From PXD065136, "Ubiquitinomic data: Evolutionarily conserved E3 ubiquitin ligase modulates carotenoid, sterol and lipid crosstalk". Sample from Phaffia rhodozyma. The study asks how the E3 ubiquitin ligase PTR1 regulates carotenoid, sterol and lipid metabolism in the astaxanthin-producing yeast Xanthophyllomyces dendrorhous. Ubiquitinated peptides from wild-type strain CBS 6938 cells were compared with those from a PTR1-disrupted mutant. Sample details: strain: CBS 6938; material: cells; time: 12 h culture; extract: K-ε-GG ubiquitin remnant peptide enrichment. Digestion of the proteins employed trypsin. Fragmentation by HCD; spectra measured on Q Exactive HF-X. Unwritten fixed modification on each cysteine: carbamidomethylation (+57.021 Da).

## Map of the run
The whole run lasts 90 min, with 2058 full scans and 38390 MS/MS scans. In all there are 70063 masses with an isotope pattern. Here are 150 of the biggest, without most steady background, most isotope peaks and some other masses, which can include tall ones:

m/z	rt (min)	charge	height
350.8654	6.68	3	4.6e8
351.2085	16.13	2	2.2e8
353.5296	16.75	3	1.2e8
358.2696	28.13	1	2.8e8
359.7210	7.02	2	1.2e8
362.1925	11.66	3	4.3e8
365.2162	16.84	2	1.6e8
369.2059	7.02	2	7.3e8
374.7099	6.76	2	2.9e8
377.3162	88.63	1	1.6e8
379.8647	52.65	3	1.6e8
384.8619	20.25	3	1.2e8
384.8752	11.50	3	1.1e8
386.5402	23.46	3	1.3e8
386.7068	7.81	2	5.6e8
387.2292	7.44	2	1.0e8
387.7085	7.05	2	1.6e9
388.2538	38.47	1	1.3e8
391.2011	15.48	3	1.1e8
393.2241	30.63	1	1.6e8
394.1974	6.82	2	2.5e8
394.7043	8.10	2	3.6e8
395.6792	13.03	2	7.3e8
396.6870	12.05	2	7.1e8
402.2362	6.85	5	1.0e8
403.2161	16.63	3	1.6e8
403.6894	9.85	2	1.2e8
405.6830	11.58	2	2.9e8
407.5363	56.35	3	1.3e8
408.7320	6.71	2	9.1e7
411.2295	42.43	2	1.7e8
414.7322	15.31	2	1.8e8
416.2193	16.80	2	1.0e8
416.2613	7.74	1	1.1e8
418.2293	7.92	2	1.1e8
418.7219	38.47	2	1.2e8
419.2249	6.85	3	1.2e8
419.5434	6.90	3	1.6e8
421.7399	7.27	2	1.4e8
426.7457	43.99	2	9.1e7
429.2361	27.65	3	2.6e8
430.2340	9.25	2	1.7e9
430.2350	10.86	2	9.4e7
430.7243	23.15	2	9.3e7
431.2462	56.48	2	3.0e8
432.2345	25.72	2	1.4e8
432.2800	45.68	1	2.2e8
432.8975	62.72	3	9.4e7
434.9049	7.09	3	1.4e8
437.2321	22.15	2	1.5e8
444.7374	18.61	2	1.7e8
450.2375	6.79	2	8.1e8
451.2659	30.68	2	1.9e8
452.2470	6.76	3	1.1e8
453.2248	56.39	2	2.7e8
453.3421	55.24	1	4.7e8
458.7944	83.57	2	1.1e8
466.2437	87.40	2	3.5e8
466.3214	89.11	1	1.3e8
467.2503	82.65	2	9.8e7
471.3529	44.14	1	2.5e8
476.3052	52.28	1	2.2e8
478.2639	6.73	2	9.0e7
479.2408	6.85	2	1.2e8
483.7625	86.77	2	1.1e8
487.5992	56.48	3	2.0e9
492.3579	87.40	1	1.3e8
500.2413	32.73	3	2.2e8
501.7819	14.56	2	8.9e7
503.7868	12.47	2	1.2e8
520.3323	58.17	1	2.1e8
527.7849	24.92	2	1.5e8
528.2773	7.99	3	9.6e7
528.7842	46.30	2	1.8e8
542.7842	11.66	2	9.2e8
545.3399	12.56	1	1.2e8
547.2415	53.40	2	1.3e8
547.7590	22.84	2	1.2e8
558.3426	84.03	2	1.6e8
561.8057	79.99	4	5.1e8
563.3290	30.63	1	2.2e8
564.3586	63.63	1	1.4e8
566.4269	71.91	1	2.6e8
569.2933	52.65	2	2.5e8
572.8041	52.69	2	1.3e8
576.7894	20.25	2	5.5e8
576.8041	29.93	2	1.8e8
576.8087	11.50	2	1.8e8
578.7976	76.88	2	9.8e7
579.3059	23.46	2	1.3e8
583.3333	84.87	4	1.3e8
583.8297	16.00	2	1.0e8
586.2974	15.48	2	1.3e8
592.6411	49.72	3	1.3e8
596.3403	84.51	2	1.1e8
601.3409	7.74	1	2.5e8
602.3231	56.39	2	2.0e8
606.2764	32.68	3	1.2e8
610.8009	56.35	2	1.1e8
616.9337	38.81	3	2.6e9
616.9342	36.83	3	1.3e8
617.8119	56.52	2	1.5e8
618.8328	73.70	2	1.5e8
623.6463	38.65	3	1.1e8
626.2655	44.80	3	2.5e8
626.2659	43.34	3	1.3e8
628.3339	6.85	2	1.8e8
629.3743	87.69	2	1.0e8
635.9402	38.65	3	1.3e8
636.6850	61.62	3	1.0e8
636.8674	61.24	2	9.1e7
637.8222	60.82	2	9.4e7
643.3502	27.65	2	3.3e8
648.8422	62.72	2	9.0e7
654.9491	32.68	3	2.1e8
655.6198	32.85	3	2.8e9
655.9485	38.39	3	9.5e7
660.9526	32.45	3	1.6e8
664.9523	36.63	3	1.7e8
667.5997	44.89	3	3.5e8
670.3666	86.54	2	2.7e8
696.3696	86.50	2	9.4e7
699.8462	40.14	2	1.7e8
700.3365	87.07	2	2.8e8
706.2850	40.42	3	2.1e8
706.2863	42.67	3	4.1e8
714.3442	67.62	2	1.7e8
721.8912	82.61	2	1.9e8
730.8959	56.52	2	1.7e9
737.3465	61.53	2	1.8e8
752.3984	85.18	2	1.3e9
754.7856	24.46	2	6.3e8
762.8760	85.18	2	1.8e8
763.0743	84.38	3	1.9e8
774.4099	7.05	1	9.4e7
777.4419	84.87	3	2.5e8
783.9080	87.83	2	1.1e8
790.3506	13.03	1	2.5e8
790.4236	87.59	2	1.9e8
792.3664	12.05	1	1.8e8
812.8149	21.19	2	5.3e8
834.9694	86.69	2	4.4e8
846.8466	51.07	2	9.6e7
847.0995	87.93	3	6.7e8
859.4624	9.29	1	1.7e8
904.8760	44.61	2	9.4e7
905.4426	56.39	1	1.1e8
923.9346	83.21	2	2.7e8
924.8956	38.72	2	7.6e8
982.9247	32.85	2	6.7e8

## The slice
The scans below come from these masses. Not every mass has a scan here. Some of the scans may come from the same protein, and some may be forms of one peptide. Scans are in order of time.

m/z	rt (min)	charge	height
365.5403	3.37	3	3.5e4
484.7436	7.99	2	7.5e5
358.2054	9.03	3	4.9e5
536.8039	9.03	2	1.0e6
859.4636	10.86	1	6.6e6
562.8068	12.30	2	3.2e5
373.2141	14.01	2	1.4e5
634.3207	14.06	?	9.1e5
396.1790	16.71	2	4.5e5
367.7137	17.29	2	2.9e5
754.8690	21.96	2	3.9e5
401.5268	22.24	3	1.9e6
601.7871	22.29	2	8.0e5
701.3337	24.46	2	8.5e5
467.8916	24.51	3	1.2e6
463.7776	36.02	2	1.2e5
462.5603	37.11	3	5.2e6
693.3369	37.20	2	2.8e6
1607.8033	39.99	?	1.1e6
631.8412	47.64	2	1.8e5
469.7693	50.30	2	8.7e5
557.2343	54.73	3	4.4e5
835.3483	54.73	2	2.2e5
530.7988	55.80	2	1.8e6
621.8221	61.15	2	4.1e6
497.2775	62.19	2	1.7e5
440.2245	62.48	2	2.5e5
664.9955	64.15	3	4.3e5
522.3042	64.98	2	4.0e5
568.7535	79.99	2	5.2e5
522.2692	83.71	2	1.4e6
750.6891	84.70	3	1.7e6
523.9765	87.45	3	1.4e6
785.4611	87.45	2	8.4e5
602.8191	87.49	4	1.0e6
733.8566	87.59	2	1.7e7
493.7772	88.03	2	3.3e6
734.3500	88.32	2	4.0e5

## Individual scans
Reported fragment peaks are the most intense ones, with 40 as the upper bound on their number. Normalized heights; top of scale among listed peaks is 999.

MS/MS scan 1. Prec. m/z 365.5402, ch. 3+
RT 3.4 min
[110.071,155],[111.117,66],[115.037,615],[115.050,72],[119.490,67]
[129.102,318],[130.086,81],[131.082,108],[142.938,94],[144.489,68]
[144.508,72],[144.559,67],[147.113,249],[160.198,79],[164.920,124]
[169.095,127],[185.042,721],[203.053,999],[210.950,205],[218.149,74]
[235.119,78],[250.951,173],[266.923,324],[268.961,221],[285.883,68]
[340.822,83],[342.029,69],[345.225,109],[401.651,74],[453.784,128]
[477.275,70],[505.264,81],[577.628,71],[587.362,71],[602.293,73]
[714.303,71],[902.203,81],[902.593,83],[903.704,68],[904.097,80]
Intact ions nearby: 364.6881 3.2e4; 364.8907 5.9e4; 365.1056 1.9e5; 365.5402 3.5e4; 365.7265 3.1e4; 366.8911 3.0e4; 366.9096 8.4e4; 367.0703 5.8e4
Ions assigned: no ion series assigned
Call: unidentified

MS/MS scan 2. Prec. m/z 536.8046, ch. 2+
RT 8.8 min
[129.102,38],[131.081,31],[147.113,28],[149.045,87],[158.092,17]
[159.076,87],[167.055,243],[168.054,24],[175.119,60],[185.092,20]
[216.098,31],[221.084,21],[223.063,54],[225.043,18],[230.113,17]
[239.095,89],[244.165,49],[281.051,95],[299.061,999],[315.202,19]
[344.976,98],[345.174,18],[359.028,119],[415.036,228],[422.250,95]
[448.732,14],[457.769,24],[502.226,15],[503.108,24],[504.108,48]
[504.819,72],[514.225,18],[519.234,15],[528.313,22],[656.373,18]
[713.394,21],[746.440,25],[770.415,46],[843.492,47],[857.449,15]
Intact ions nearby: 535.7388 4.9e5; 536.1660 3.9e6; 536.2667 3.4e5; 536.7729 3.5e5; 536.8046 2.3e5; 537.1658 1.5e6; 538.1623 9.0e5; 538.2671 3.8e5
Ions assigned: y1-H2O (129.10); a2 (131.08); y1 (147.11); b2 (159.08); b3 (230.11); y2 (244.17); y8++ (422.25); y9++ (457.77); y7 (746.44); y8 (843.49)
Call: SAAPSSVTKPK [good, 90%]
Source protein: WD40 repeat-containing protein (A0A0F7SQ34, Phaffia rhodozyma)

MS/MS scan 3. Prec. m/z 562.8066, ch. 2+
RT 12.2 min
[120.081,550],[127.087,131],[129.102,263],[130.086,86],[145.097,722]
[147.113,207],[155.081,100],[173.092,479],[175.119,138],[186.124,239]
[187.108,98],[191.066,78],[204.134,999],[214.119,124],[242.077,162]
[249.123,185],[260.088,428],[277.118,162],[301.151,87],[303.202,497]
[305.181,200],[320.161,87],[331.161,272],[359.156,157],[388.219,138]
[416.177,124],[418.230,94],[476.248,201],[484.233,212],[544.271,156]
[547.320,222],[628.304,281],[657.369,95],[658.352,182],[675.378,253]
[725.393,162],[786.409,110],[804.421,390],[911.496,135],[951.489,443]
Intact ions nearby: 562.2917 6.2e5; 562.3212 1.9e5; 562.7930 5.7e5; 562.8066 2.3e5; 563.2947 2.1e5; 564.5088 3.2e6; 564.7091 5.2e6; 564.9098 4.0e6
Ions assigned: y1-H2O (129.10); y1-NH3 (130.09); y1 (147.11); a2 (186.12); y2-NH3 (187.11); y2 (204.13); b2 (214.12); b3 (301.15); y4 (388.22); y7 (725.39); y9 (911.50)
Call: VNSVTVHPSGK [firm, 99%]
Source protein: WD40 repeat-containing protein (A0A0F7SQ34, Phaffia rhodozyma)

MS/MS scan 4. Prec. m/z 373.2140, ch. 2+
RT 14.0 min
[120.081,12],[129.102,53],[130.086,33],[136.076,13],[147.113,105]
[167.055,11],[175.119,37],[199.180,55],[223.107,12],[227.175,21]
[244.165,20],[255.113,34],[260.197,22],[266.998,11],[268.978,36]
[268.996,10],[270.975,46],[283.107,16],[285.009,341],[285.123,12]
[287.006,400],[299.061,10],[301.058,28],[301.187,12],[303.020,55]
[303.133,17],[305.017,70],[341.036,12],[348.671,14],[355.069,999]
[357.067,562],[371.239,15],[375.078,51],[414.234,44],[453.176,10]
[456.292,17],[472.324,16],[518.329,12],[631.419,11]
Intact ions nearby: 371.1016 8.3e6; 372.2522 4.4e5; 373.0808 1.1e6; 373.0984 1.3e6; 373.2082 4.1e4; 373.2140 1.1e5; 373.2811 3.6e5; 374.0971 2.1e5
Ions assigned: y1-H2O (129.10); y1-NH3 (130.09); y1 (147.11); y6++ (301.19); y4-NH3 (414.23)
Call: SGGLANVK [tentative, 50%]
Source protein: NTH (A0A0F7SIB1, Phaffia rhodozyma), if the peptide is right

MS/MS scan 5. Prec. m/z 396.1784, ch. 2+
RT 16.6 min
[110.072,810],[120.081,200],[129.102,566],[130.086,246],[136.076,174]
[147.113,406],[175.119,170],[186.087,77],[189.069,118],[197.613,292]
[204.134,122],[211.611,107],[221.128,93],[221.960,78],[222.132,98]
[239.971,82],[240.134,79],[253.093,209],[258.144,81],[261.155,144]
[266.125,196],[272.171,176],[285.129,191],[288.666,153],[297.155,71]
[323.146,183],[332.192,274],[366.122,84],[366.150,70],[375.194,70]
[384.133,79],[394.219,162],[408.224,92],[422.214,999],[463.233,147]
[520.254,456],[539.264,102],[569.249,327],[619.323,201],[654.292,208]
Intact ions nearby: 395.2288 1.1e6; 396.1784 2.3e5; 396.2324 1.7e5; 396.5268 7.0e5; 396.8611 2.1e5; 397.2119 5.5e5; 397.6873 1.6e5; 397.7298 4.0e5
Ions assigned: imm H (110.07); imm F (120.08); y1-H2O (129.10); y1-NH3 (130.09); y1 (147.11); y2 (204.13); b2 (253.09); y3 (261.16); b3-H2O (366.12); b3 (384.13); y4 (408.22); y5 (539.26); y6 (654.29)
Call: HDMFGGK [firm, 99%]
Source protein: RRM motif-containing protein (A0A0F7SRT3, Phaffia rhodozyma)

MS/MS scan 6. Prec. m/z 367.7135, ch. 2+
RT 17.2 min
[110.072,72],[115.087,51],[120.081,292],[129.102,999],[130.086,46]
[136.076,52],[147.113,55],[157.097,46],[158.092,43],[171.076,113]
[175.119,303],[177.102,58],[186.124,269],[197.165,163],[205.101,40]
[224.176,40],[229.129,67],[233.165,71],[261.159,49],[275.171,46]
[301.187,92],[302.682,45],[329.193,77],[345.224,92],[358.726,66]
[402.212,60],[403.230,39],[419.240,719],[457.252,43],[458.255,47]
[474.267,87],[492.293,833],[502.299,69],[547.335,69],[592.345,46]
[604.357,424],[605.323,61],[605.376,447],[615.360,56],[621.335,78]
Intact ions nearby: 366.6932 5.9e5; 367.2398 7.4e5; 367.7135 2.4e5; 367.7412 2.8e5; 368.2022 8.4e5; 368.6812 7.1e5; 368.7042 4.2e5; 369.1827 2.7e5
Ions assigned: imm F (120.08); y1-H2O (129.10); y1-NH3 (130.09); y1 (147.11); y2-H2O (186.12); a2 (233.17); b2 (261.16); y3 (275.17); y4 (403.23); y5 (474.27); y6 (621.34)
Call: IFAQAGK [good, 90%]
Source protein: RRM motif-containing protein (A0A0F7SRT3, Phaffia rhodozyma)

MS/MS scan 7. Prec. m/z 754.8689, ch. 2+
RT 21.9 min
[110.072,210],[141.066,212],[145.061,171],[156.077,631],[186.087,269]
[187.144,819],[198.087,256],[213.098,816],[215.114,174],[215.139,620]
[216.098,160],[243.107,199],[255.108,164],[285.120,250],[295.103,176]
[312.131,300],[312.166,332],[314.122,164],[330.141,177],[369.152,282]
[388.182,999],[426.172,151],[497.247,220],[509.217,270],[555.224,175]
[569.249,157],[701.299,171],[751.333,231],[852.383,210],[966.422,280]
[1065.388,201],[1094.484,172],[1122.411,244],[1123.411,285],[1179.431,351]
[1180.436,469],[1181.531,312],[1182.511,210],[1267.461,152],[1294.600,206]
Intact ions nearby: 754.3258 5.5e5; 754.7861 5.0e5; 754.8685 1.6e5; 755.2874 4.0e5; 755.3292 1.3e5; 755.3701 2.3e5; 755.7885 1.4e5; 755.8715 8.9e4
Ions assigned: a2 (187.14); b2 (215.14); int(SQN-H2O) (312.13); int(SQN) (330.14); y7 (751.33); y8 (852.38); y9 (966.42); y10 (1094.48); y12 (1294.60)
Call: TILSQNTSNSNSSR [good, 90%]
Source protein: NTH (A0A0F7SIB1, Phaffia rhodozyma)

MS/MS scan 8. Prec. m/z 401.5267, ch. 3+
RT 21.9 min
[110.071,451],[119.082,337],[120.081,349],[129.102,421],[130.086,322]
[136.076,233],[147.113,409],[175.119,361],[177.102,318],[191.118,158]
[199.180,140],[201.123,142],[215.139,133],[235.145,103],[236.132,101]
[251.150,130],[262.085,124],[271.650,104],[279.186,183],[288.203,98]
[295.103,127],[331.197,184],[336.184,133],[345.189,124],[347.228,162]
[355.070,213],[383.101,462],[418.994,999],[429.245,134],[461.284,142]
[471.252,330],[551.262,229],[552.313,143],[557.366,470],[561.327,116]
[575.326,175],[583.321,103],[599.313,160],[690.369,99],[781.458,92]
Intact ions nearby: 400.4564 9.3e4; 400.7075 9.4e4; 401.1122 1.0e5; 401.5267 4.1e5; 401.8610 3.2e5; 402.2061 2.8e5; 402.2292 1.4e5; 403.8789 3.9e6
Ions assigned: imm H (110.07); y1-H2O (129.10); y1-NH3 (130.09); y1 (147.11); b2 (262.09); y5++ (279.19); y3 (347.23); y8++ (471.25); y9++ (551.26); y5 (557.37); y7 (781.46)
Call: TCCSHPLSIK [firm, 99%]
Source protein: Isopentenyl-diphosphate delta-isomerase (IDI, O42641, Phaffia rhodozyma)

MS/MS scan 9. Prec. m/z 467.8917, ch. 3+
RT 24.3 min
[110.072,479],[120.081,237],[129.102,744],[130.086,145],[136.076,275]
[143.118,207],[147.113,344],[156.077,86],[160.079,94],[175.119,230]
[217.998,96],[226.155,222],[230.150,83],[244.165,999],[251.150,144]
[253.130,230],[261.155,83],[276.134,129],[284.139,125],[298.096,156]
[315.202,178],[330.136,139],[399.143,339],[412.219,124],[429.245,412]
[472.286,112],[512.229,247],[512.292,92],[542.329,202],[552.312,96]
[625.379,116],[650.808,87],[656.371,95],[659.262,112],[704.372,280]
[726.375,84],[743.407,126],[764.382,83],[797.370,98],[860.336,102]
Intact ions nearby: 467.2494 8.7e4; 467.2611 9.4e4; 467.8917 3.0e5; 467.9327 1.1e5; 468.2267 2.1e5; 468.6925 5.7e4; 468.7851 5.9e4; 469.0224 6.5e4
Ions assigned: imm H (110.07); y1-H2O (129.10); y1-NH3 (130.09); y1 (147.11); y2-H2O (226.16); y2 (244.17); int(HL) (251.15); int(CH) (298.10); y3 (315.20); b5++ (330.14); b3 (399.14); y4-NH3 (412.22); y4 (429.25); b4 (512.23); y5 (542.33); y11++ (650.81); y6 (656.37); b5 (659.26); y7-NH3 (726.38); y7 (743.41); b7 (860.34)
Call: TCHLM(ox)SNINAPK [firm, 99%]
Source protein: Isopentenyl-diphosphate delta-isomerase (IDI, O42641, Phaffia rhodozyma)

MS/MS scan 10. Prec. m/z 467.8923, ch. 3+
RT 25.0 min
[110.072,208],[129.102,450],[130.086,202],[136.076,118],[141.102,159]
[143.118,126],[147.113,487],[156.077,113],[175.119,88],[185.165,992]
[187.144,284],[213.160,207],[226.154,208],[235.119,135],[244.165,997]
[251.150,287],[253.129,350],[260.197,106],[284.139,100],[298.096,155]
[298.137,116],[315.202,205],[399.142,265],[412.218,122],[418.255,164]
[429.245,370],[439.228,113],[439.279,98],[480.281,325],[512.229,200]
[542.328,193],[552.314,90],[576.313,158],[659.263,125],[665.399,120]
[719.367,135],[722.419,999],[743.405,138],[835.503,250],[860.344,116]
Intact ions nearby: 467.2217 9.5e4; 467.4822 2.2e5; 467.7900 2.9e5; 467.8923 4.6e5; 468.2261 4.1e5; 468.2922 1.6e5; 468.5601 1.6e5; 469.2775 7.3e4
The same precursor as scan 9. The peaks in common include scan 9's b5, b7, y1, y2, y3, y4, y5 and y7.
Ions assigned: imm H (110.07); y1-H2O (129.10); y1-NH3 (130.09); y1 (147.11); y2-H2O (226.15); y2 (244.17); y3 (315.20); b3 (399.14); y4-NH3 (412.22); y4 (429.25); b4 (512.23); y5 (542.33); b5 (659.26); y7 (743.41); b7 (860.34)
Call: TCHLM(ox)SNINAPK [firm, 99%]
Source protein: Isopentenyl-diphosphate delta-isomerase (IDI, O42641, Phaffia rhodozyma)

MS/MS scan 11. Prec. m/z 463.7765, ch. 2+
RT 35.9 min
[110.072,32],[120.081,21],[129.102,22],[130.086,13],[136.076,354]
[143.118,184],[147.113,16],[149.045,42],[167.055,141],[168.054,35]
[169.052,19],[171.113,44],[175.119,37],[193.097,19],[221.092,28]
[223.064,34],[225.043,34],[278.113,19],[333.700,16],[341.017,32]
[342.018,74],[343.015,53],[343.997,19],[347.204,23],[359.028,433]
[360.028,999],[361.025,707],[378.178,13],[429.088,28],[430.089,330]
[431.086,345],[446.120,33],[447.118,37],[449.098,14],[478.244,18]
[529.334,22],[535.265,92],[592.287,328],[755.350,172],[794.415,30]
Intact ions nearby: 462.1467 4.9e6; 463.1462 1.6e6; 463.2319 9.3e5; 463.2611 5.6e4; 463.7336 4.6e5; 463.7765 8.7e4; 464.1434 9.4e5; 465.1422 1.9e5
Ions assigned: imm H (110.07); imm F (120.08); y1-H2O (129.10); y1-NH3 (130.09); y1 (147.11); y6++ (333.70); y5 (529.33)
Call: FLHPTLAK [good, 90%]
Source protein: Predicted component of NuA3 histone acetyltransferase complex (A0A0F7SXE5, Phaffia rhodozyma)

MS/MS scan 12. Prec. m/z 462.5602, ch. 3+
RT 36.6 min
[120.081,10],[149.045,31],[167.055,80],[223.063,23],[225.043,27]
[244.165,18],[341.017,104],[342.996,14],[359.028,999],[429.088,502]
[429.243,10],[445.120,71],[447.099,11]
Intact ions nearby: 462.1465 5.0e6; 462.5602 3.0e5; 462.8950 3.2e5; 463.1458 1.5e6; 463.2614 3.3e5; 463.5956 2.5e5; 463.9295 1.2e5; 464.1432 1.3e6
Ions assigned: y2 (244.17); y4 (429.24)
Call: TCHLMSNINAPK [tentative, 60%]
Source protein: Isopentenyl-diphosphate delta-isomerase (IDI, O42641, Phaffia rhodozyma), if the peptide is right

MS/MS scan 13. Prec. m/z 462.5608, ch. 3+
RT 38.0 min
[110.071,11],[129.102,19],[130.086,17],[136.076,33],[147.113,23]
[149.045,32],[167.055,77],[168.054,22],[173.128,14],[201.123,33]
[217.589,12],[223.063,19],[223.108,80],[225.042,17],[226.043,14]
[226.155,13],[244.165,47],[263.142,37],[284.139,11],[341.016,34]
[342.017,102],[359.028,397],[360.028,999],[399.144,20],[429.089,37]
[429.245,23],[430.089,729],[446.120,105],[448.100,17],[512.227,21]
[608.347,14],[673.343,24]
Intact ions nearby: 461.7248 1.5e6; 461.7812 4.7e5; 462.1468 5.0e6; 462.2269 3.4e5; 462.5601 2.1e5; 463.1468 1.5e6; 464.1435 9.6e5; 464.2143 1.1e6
Relative to scan 9, this peptide measures about 15.99 Da lighter. Recurring here: scan 9's b3, b4, y1, y2 and y4.
Ions assigned: imm H (110.07); y1-H2O (129.10); y1-NH3 (130.09); y1 (147.11); y2-H2O (226.16); y2 (244.17); b3 (399.14); y4 (429.25); b4 (512.23)
Call: TCHLMSNINAPK [good, 90%]
Source protein: Isopentenyl-diphosphate delta-isomerase (IDI, O42641, Phaffia rhodozyma)

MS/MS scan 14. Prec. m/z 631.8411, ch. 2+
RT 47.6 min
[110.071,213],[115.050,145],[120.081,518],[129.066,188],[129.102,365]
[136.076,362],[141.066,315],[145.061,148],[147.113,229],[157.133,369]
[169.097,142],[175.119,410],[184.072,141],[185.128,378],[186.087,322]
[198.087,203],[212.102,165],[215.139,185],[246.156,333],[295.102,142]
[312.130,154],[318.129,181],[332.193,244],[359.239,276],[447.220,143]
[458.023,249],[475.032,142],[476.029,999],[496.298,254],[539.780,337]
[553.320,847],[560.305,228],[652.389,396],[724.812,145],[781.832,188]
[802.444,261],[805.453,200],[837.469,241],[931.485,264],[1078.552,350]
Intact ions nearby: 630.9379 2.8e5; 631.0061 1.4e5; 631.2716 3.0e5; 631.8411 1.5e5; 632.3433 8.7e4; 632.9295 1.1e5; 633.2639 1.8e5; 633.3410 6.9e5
Ions assigned: imm F (120.08); y1-H2O (129.10); y1 (147.11); a2 (157.13); b2 (185.13); y4 (447.22); y8++ (539.78); y5 (560.31); y6 (802.44); b7 (931.49); y8 (1078.55)
Call: LAFEK(gg)LDGQK [firm, 99%]
Source protein: RRM motif-containing protein (A0A0F7SRT3, Phaffia rhodozyma)

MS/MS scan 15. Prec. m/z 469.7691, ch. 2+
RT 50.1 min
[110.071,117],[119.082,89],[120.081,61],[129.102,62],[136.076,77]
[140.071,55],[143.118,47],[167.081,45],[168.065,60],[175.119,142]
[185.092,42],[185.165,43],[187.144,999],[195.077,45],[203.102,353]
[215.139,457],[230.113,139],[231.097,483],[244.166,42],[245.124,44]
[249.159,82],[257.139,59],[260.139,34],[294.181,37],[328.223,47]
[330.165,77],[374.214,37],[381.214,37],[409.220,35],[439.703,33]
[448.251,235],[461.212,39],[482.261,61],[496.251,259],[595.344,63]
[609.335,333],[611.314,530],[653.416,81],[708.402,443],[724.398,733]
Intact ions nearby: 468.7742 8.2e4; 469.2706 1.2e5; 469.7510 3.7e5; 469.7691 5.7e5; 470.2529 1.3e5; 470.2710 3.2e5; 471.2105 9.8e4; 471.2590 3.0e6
Ions assigned: imm Y (136.08); y1 (175.12); a2 (187.14); b2 (215.14); y2-NH3 (245.12); b3 (328.22); y4 (448.25); y5 (611.31); y6 (724.40)
Call: TLLYSVSR [firm, 98%]
Source protein: Ubiquitin carboxyl-terminal hydrolase (A0A0F7SSL0, Phaffia rhodozyma)
Probable second peptide in the scan: TEVLSSFR (2+), giving b2 (231.10); b3 (330.17); y3 (409.22); y4 (496.25); y5 (609.34); y6 (708.40)

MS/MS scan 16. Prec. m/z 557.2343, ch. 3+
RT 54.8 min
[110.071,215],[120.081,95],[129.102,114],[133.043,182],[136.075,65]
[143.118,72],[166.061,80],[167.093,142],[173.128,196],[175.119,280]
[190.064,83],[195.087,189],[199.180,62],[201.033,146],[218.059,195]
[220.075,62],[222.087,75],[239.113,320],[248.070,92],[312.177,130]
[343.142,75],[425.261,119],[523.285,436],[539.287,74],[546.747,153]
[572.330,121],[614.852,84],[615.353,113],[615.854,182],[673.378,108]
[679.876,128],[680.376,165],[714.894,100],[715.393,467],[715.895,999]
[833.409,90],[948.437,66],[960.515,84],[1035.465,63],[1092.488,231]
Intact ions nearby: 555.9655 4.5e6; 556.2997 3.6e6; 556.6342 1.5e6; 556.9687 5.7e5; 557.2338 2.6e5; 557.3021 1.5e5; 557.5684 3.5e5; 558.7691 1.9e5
Ions assigned: imm H (110.07); imm F (120.08); imm C(cam) (133.04); y1 (175.12); a2 (190.06); b2 (218.06); y2 (312.18); y3 (425.26); y9++ (546.75); y4 (572.33); y5 (673.38); y6 (833.41); y7 (948.44); y8 (1035.47); y9 (1092.49)
Call: GCCSLGSDCTFLHR [firm, 99%]
Source protein: Nuclear mrna via spliceosome-related (A0A0F7SJQ4, Phaffia rhodozyma)

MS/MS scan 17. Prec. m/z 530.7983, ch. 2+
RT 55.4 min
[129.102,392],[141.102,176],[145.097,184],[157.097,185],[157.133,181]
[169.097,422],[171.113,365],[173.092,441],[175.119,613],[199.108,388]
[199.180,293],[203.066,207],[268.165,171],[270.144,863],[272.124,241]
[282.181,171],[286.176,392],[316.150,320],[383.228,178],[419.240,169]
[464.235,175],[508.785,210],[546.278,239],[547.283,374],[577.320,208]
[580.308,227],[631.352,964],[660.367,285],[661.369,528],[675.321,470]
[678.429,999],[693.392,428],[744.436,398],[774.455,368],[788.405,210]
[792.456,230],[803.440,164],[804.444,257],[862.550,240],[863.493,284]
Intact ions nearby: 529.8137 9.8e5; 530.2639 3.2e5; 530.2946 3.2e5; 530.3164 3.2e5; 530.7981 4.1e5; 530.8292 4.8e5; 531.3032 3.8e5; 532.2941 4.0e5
Ions assigned: y1 (175.12); y6 (803.44)
Call: TRDWTLLR [fair, 70%]; else SDLLTLNQR as its M+1 isotope [speculative, 5%]
Different peptides fit this precursor.
Source protein: WD40 repeat-containing protein (A0A0F7SQ34, Phaffia rhodozyma), if the peptide is right
Probable second peptide in the scan: TPALPLAHIK (2+), giving b2 (199.11); b3 (270.14); b4 (383.23); y6 (678.43); y8 (862.55)

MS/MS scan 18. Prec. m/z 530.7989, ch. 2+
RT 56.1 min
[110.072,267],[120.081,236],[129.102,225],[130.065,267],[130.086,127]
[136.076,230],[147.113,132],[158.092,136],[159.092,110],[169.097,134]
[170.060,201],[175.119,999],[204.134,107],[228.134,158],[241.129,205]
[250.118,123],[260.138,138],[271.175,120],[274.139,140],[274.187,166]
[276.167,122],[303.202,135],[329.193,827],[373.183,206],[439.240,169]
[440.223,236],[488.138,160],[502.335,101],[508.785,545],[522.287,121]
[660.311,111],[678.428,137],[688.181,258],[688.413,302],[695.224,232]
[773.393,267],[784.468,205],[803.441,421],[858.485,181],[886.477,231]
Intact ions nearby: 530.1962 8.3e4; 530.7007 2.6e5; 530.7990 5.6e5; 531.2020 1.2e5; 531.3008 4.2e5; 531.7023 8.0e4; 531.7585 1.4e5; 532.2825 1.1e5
Ions assigned: y1-NH3 (158.09); imm W (159.09); y1 (175.12); b2-NH3 (241.13); y2-NH3 (271.18); b3 (373.18); y4 (502.34); parent-NH3++ (522.29); b5 (660.31); y5 (688.41); b6 (773.39); y6 (803.44); a7 (858.49); b7 (886.48)
Call: TRDWTLLR [firm, 99%]
Source protein: WD40 repeat-containing protein (A0A0F7SQ34, Phaffia rhodozyma)

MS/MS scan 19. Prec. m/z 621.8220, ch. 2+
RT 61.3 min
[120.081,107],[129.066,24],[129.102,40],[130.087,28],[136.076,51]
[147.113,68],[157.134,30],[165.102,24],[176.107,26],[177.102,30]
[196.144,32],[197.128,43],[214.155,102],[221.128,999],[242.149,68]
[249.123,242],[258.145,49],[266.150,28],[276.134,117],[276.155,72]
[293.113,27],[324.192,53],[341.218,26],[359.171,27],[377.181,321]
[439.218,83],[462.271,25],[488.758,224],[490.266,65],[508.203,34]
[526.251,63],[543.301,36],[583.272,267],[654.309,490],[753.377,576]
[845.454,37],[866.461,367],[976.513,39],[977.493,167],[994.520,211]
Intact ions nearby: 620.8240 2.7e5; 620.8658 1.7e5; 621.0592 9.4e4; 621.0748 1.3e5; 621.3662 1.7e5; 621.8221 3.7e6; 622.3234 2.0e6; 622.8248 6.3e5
Ions assigned: imm F (120.08); int(AG) (129.07); y1-H2O (129.10); y1-NH3 (130.09); imm Y (136.08); y1 (147.11); int(QI-CO) (214.16); a2 (221.13); int(QI) (242.15); b2 (249.12); y2-H2O (258.15); int(FQ) (276.13); y2 (276.16); int(YE) (293.11); int(QIV) (341.22); b3-H2O (359.17); b3 (377.18); y3 (439.22); a4 (462.27); y9-H2O++ (488.76); b4 (490.27); y4 (526.25); y5 (583.27); y6 (654.31); y7 (753.38); y8 (866.46); y9-H2O (976.51); y9-NH3 (977.49); y9 (994.52)
Call: TFQIVAGSYEK [firm, 99%]
Source protein: WD40 repeat-containing protein (A0A0F7SQ34, Phaffia rhodozyma)

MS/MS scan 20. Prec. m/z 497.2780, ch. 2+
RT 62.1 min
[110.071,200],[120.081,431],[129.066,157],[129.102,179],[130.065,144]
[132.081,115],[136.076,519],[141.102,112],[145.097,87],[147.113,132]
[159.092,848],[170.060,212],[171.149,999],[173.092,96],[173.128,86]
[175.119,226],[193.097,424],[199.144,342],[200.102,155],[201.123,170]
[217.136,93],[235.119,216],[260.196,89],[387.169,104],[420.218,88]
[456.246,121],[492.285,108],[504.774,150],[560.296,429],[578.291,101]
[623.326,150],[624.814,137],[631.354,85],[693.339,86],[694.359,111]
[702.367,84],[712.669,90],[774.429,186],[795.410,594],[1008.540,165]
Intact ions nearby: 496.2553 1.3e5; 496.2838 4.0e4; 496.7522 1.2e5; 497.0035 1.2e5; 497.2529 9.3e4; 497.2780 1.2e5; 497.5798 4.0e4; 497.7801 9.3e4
Ions assigned: y1-H2O (129.10); y1 (147.11); a2 (171.15); b2 (199.14); y2 (260.20); y4 (492.29); y5 (623.33); y6 (694.36); y7 (795.41)
Call: VVTAMTMLK [firm, 99%]
Source protein: proteasome endopeptidase complex (A0A0F7SYA5, Phaffia rhodozyma)

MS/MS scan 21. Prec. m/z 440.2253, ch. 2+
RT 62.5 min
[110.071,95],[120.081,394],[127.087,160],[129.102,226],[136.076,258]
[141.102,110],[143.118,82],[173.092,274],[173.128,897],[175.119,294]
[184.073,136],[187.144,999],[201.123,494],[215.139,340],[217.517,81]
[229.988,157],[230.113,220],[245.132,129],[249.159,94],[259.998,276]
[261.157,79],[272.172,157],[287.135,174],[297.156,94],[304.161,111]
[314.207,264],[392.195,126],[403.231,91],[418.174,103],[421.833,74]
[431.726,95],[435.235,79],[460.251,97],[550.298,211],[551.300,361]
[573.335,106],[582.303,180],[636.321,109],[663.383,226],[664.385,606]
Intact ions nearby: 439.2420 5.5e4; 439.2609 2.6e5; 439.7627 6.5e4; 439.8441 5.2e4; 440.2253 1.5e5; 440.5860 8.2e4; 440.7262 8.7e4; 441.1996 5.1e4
Ions assigned: no ion series assigned
Call: unassigned

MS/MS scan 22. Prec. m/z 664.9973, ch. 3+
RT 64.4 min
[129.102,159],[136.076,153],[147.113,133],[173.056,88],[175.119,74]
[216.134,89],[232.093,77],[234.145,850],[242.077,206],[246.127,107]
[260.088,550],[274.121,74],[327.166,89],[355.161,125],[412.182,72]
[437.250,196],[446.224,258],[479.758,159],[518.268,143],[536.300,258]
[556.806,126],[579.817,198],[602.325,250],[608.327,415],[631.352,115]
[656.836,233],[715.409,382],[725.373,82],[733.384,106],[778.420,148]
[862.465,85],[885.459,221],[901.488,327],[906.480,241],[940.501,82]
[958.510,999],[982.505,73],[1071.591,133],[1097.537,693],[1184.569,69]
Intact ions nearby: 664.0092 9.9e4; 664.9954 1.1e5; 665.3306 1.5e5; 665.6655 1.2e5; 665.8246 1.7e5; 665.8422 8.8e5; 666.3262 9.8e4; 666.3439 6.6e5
Ions assigned: y1-H2O (129.10); imm Y (136.08); y1 (147.11); a2 (246.13); b2 (274.12); y6 (733.38); b10 (1097.54)
Call: CILVNPDDVAYGEASK(gg)K [good, 85%]
Source protein: Isopentenyl-diphosphate delta-isomerase (IDI, O42641, Phaffia rhodozyma)
Probable second peptide in the scan: DGSLGWLRPDSK (2+), giving b2 (173.06); y2 (234.15); b3 (260.09); y4 (446.22); y5 (602.33); y6 (715.41); b8 (885.46); y7 (901.49); y8 (958.51); b9 (982.51); y9 (1071.59); b11 (1184.57)

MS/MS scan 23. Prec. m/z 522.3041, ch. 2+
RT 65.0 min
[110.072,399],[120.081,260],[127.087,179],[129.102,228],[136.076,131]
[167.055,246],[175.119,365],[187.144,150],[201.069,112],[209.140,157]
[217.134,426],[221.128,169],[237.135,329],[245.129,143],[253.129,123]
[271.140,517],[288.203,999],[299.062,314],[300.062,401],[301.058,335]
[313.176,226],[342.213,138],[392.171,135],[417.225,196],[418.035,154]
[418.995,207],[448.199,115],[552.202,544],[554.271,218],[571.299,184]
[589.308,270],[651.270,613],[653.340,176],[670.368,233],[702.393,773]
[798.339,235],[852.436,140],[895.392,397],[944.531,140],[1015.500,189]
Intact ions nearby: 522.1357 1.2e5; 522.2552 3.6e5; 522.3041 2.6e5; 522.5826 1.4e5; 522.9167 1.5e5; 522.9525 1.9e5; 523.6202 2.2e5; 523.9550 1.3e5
Ions assigned: y1 (175.12); y2 (288.20); b2 (342.21); y4-H2O (571.30); y4 (589.31); y5 (702.39); y6 (944.53)
Call: VK(gg)IWDLR [tentative, 60%]; else VK(gg)LWDLR [tentative, 40%]
These differ only by I and L, which have the same mass.
Source protein: WD40 repeat-containing protein (A0A0F7SQ34, Phaffia rhodozyma)

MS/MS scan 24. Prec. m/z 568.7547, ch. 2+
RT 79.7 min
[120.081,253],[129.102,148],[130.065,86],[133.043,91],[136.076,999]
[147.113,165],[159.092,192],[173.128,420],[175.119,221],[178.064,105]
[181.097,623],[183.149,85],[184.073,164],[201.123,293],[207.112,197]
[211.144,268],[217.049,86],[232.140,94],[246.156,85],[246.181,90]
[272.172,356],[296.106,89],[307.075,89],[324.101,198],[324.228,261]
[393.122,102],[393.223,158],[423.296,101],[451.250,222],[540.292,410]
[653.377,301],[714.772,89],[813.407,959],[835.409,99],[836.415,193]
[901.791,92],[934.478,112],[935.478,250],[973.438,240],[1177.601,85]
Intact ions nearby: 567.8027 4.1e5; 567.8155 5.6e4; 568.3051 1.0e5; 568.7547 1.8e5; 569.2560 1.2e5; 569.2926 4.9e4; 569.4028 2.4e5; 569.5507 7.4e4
Ions assigned: imm F (120.08); imm C(cam) (133.04); imm Y (136.08); y1 (175.12); y2 (246.16); a2 (296.11); b2 (324.10); y3 (393.22); y4 (540.29); y5 (653.38); y6 (813.41); y7 (973.44)
Call: YCCLFFAR [firm, 99%]
Source protein: Nuclear mrna via spliceosome-related (A0A0F7SJQ4, Phaffia rhodozyma)

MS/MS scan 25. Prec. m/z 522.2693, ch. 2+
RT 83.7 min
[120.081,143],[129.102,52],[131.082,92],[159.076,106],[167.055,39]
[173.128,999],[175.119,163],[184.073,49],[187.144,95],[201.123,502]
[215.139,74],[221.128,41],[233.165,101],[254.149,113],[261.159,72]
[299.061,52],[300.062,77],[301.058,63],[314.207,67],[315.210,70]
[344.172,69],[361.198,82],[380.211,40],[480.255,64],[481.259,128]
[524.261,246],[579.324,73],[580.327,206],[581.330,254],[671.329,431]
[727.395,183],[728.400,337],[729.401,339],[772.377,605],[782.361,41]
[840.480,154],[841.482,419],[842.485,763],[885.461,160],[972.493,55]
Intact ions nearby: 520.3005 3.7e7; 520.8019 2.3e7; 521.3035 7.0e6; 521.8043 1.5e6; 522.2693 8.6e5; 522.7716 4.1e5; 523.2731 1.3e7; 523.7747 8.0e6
Ions assigned: imm F (120.08); a2 (131.08); b2 (159.08); y1 (175.12); b3-H2O (254.15); y2-NH3 (344.17); y2 (361.20); y3 (524.26); y4 (671.33); y5 (772.38); y6 (885.46); y7 (972.49)
Call: ASLTFYWR [firm, 99%]
Source protein: pyridoxal 5'-phosphate synthase (A0A0F7SHE5, Phaffia rhodozyma)

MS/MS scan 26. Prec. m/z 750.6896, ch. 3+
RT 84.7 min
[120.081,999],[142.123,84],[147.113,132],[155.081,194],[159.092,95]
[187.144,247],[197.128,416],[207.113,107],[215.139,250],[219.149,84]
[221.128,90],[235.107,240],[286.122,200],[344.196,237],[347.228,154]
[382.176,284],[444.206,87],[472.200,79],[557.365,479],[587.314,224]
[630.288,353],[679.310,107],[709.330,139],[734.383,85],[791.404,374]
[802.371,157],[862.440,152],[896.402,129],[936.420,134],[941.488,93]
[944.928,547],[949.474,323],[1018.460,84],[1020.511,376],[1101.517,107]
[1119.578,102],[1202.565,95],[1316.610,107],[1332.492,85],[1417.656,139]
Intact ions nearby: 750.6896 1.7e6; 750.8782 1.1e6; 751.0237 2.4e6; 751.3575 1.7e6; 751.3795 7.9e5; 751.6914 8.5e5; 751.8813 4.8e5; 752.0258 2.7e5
Against scan 8, the neutral mass is about 1047.49 Da heavier. Shared peaks include that scan's y1, y3 and y5.
Ions assigned: imm F (120.08); y1 (147.11); int(PG) (155.08); imm W (159.09); a2 (187.14); b2-H2O (197.13); b2 (215.14); int(PGM) (286.12); b3-H2O (344.20); y3 (347.23); int(PGMW) (472.20); y5 (557.37); y16+++ (630.29); y17+++ (679.31); y12++ (709.33); y13++ (802.37); y15++ (896.40); y16-NH3++ (936.42); y8 (941.49); y16++ (944.93); y17++ (1018.46); y9 (1101.52); y10 (1202.57); y11 (1316.61); y12 (1417.66)
Call: ITFPGMWTNTCCSHPLSIK [firm, 99%]
Source protein: Isopentenyl-diphosphate delta-isomerase (IDI, O42641, Phaffia rhodozyma)
Probable second peptide in the scan: SFFVASAGFPSEVR (2+), giving b2 (235.11); b3 (382.18); y5 (587.31); y6 (734.38); y7 (791.40); y8 (862.44); y9 (949.47); y10 (1020.51); y11 (1119.58)

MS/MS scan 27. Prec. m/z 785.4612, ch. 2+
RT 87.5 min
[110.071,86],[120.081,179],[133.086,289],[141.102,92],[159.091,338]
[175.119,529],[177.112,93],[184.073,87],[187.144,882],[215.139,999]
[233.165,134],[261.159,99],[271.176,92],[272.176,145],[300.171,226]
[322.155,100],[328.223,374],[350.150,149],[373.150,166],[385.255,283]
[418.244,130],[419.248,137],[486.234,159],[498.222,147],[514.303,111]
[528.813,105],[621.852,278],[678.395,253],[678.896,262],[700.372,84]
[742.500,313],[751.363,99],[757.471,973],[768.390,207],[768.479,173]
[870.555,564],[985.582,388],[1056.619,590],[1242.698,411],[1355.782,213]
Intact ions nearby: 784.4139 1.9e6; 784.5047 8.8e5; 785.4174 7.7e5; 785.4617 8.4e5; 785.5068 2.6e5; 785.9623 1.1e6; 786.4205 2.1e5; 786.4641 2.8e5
Ions assigned: imm F (120.08); imm W (159.09); y1 (175.12); a2 (187.14); b2 (215.14); y2-NH3 (271.18); int(LW-CO) (272.18); int(LW) (300.17); b3 (328.22); int(WAD) (373.15); y3 (385.26); int(LWAD) (486.23); b4 (514.30); y9++ (528.81); y10++ (621.85); y11++ (678.40); y11++ isotope (678.90); b6 (700.37); y6 (757.47); y7 (870.56); y8 (985.58); y9 (1056.62); y10 (1242.70); y11 (1355.78)
Call: TILWADLPFKPIR [firm, 99%]
Source protein: Subunit of tRNA-specific adenosine-34 deaminase (A0A0F7SN77, Phaffia rhodozyma)

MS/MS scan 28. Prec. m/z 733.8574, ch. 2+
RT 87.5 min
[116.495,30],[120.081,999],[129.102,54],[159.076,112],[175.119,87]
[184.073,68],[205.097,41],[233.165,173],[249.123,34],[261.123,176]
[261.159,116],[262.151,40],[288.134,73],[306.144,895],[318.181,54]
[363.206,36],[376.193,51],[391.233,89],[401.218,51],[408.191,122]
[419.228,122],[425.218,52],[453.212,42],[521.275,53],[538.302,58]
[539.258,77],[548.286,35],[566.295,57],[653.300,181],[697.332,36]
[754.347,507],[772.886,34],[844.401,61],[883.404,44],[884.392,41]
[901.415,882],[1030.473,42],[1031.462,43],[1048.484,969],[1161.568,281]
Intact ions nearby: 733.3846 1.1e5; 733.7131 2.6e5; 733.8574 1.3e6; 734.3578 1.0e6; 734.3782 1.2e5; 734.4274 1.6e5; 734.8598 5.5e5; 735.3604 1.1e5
Ions assigned: imm F (120.08); b2 (159.08); y1 (175.12); int(GF) (205.10); int(FL-CO) (233.17); int(FT) (249.12); int(FL) (261.16); y2 (262.15); b3-H2O (288.13); b3 (306.14); int(GFL) (318.18); y3 (376.19); a4 (391.23); b4-H2O (401.22); b4 (419.23); a5 (538.30); y4 (539.26); b5-H2O (548.29); b5 (566.30); y5 (653.30); y6 (754.35); y7-H2O (883.40); y7-NH3 (884.39); y7 (901.42); y8-H2O (1030.47); y8-NH3 (1031.46); y8 (1048.48); y9 (1161.57)
Call: TGFLFFTNYNSR [firm, 99%]
Source protein: pyridoxal 5'-phosphate synthase (A0A0F7SHE5, Phaffia rhodozyma)

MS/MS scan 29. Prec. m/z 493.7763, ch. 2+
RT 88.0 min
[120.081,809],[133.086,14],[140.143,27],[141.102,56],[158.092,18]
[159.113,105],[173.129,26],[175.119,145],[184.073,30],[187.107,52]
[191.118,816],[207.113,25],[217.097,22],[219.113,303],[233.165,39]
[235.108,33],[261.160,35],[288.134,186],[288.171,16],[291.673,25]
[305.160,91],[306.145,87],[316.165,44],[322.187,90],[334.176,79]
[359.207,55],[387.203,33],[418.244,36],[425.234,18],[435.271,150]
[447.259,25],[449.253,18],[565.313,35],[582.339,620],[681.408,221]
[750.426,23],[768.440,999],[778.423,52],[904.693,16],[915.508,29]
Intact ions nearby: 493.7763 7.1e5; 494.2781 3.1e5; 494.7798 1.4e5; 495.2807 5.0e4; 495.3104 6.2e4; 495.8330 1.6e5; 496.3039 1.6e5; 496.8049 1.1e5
Ions assigned: imm F (120.08); y1-NH3 (158.09); int(SV-CO) (159.11); y1 (175.12); int(SV) (187.11); a2 (191.12); int(FS-CO) (207.11); int(FS-H2O) (217.10); b2 (219.11); int(FL-CO) (233.17); int(FS) (235.11); int(FL) (261.16); b3-H2O (288.13); y4++ (291.67); y2-NH3 (305.16); b3 (306.15); int(FSV-H2O) (316.17); y2 (322.19); int(FSV) (334.18); b4-H2O (387.20); y3-NH3 (418.24); y3 (435.27); int(SVFL) (447.26); y7-H2O++ (449.25); y4-NH3 (565.31); y4 (582.34); y5 (681.41); y6-H2O (750.43); y6 (768.44); y7 (915.51)
Call: AFSVFLFR [firm, 99%]
Source protein: Isopentenyl-diphosphate delta-isomerase (IDI, O42641, Phaffia rhodozyma)

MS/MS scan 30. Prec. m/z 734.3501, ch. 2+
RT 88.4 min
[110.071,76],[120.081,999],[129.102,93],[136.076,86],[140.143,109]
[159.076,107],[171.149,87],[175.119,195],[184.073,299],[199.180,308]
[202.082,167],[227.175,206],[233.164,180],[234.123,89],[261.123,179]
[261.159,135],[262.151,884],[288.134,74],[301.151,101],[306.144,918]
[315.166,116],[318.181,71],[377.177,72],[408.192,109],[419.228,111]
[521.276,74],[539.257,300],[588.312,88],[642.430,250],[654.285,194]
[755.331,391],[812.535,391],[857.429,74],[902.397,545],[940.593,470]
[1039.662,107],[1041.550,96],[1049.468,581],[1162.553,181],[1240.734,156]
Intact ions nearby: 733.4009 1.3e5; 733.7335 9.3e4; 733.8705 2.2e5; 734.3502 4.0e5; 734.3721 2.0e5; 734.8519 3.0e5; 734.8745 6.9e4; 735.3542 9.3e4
Compared with scan 28, the neutral mass is about 0.99 Da heavier. Recurring here: that scan's b2, b3, b4, y1 and y2. Shifted by that mass: scan 28's y3 to 377.18, y5 to 654.29, y6 to 755.33, y7 to 902.40, y8 to 1049.47.
Ions assigned: imm F (120.08); imm Y (136.08); b2 (159.08); y1 (175.12); int(FL-CO) (233.16); int(FL) (261.16); y2 (262.15); b3-H2O (288.13); b3 (306.14); int(GFL) (318.18); y3 (377.18); b4 (419.23); y5 (654.29); y6 (755.33); y7 (902.40); y8 (1049.47); y9 (1162.55)
Call: TGFLFFTNYN(deam)SR [tentative, 60%]; else TGFLFFTN(deam)YNSR [speculative, 35%]
Positional isomers that this scan does not fully resolve.
Source protein: pyridoxal 5'-phosphate synthase (A0A0F7SHE5, Phaffia rhodozyma)

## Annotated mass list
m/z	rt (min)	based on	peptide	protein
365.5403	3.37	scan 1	unlabelled	-
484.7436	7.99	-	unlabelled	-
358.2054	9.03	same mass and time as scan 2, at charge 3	SAAPSSVTKPK	WD40 repeat-containing protein (A0A0F7SQ34)
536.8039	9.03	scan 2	SAAPSSVTKPK	WD40 repeat-containing protein (A0A0F7SQ34)
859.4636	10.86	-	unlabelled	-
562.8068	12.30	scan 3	VNSVTVHPSGK	WD40 repeat-containing protein (A0A0F7SQ34)
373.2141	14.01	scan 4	SGGLANVK (uncertain)	NTH (A0A0F7SIB1), if the peptide is right
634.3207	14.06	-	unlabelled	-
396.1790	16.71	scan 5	HDMFGGK	RRM motif-containing protein (A0A0F7SRT3)
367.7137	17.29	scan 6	IFAQAGK	RRM motif-containing protein (A0A0F7SRT3)
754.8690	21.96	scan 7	TILSQNTSNSNSSR	NTH (A0A0F7SIB1)
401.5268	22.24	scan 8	TCCSHPLSIK	IDI
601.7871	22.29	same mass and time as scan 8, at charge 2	TCCSHPLSIK	IDI
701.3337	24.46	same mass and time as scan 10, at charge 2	TCHLM(ox)SNINAPK	IDI
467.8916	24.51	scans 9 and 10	TCHLM(ox)SNINAPK	IDI
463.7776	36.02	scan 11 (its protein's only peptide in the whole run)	FLHPTLAK	Predicted component of NuA3 histone acetyltransferase complex (A0A0F7SXE5) (rests on one peptide)
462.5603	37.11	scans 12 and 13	TCHLMSNINAPK	IDI
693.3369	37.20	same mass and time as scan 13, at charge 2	TCHLMSNINAPK	IDI
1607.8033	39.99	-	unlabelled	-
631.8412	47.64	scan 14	LAFEK(gg)LDGQK	RRM motif-containing protein (A0A0F7SRT3)
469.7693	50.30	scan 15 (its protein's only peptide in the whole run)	TLLYSVSR	Ubiquitin carboxyl-terminal hydrolase (A0A0F7SSL0) (rests on one peptide)
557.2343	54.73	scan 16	GCCSLGSDCTFLHR	Nuclear mrna via spliceosome-related (A0A0F7SJQ4)
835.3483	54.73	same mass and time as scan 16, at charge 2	GCCSLGSDCTFLHR	Nuclear mrna via spliceosome-related (A0A0F7SJQ4)
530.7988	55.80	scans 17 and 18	TRDWTLLR	WD40 repeat-containing protein (A0A0F7SQ34)
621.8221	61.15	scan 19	TFQIVAGSYEK	WD40 repeat-containing protein (A0A0F7SQ34)
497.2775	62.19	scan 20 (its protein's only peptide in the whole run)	VVTAMTMLK	proteasome endopeptidase complex (A0A0F7SYA5) (rests on one peptide)
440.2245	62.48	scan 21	unlabelled	-
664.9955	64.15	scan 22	CILVNPDDVAYGEASK(gg)K	IDI
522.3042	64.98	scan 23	VK(gg)IWDLR (I or L uncertain)	WD40 repeat-containing protein (A0A0F7SQ34)
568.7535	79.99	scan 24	YCCLFFAR	Nuclear mrna via spliceosome-related (A0A0F7SJQ4)
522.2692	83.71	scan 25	ASLTFYWR	pyridoxal 5'-phosphate synthase (A0A0F7SHE5)
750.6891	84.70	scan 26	ITFPGMWTNTCCSHPLSIK	IDI
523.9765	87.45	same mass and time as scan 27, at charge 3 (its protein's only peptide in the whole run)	TILWADLPFKPIR	Subunit of tRNA-specific adenosine-34 deaminase (A0A0F7SN77) (rests on one peptide)
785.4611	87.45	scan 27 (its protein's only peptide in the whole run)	TILWADLPFKPIR	Subunit of tRNA-specific adenosine-34 deaminase (A0A0F7SN77) (rests on one peptide)
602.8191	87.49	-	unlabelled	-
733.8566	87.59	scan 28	TGFLFFTNYNSR	pyridoxal 5'-phosphate synthase (A0A0F7SHE5)
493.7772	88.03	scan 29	AFSVFLFR	IDI
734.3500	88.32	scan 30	TGFLFFTNYN(deam)SR (site uncertain)	pyridoxal 5'-phosphate synthase (A0A0F7SHE5)

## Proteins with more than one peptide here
- Scans 2, 3, 18, 19 and 23: 5 peptides of WD40 repeat-containing protein (A0A0F7SQ34, Phaffia rhodozyma). These scans cover residues 78-88, 144-154, 214-220, 260-267 and 276-286 of its 558 residues. Scan 17 may belong here too.
- Scans 5, 6 and 14: 3 peptides of RRM motif-containing protein (A0A0F7SRT3, Phaffia rhodozyma). These scans cover residues 66-72, 109-115 and 146-155 of its 296 residues.
- Scans 8, 9, 10, 13, 22, 26 and 29: 5 peptides of Isopentenyl-diphosphate delta-isomerase (IDI, O42641, Phaffia rhodozyma). These scans cover residues 34-62, 68-75 and 91-109 of its 251 residues. Scan 12 may belong here too.
- Scans 16 and 24: 2 peptides of Nuclear mrna via spliceosome-related (A0A0F7SJQ4, Phaffia rhodozyma). These scans cover residues 81-102 of its 355 residues.
- Scans 25, 28 and 30: 2 peptides of pyridoxal 5'-phosphate synthase (A0A0F7SHE5, Phaffia rhodozyma). These scans cover residues 82-93 and 104-111 of its 232 residues.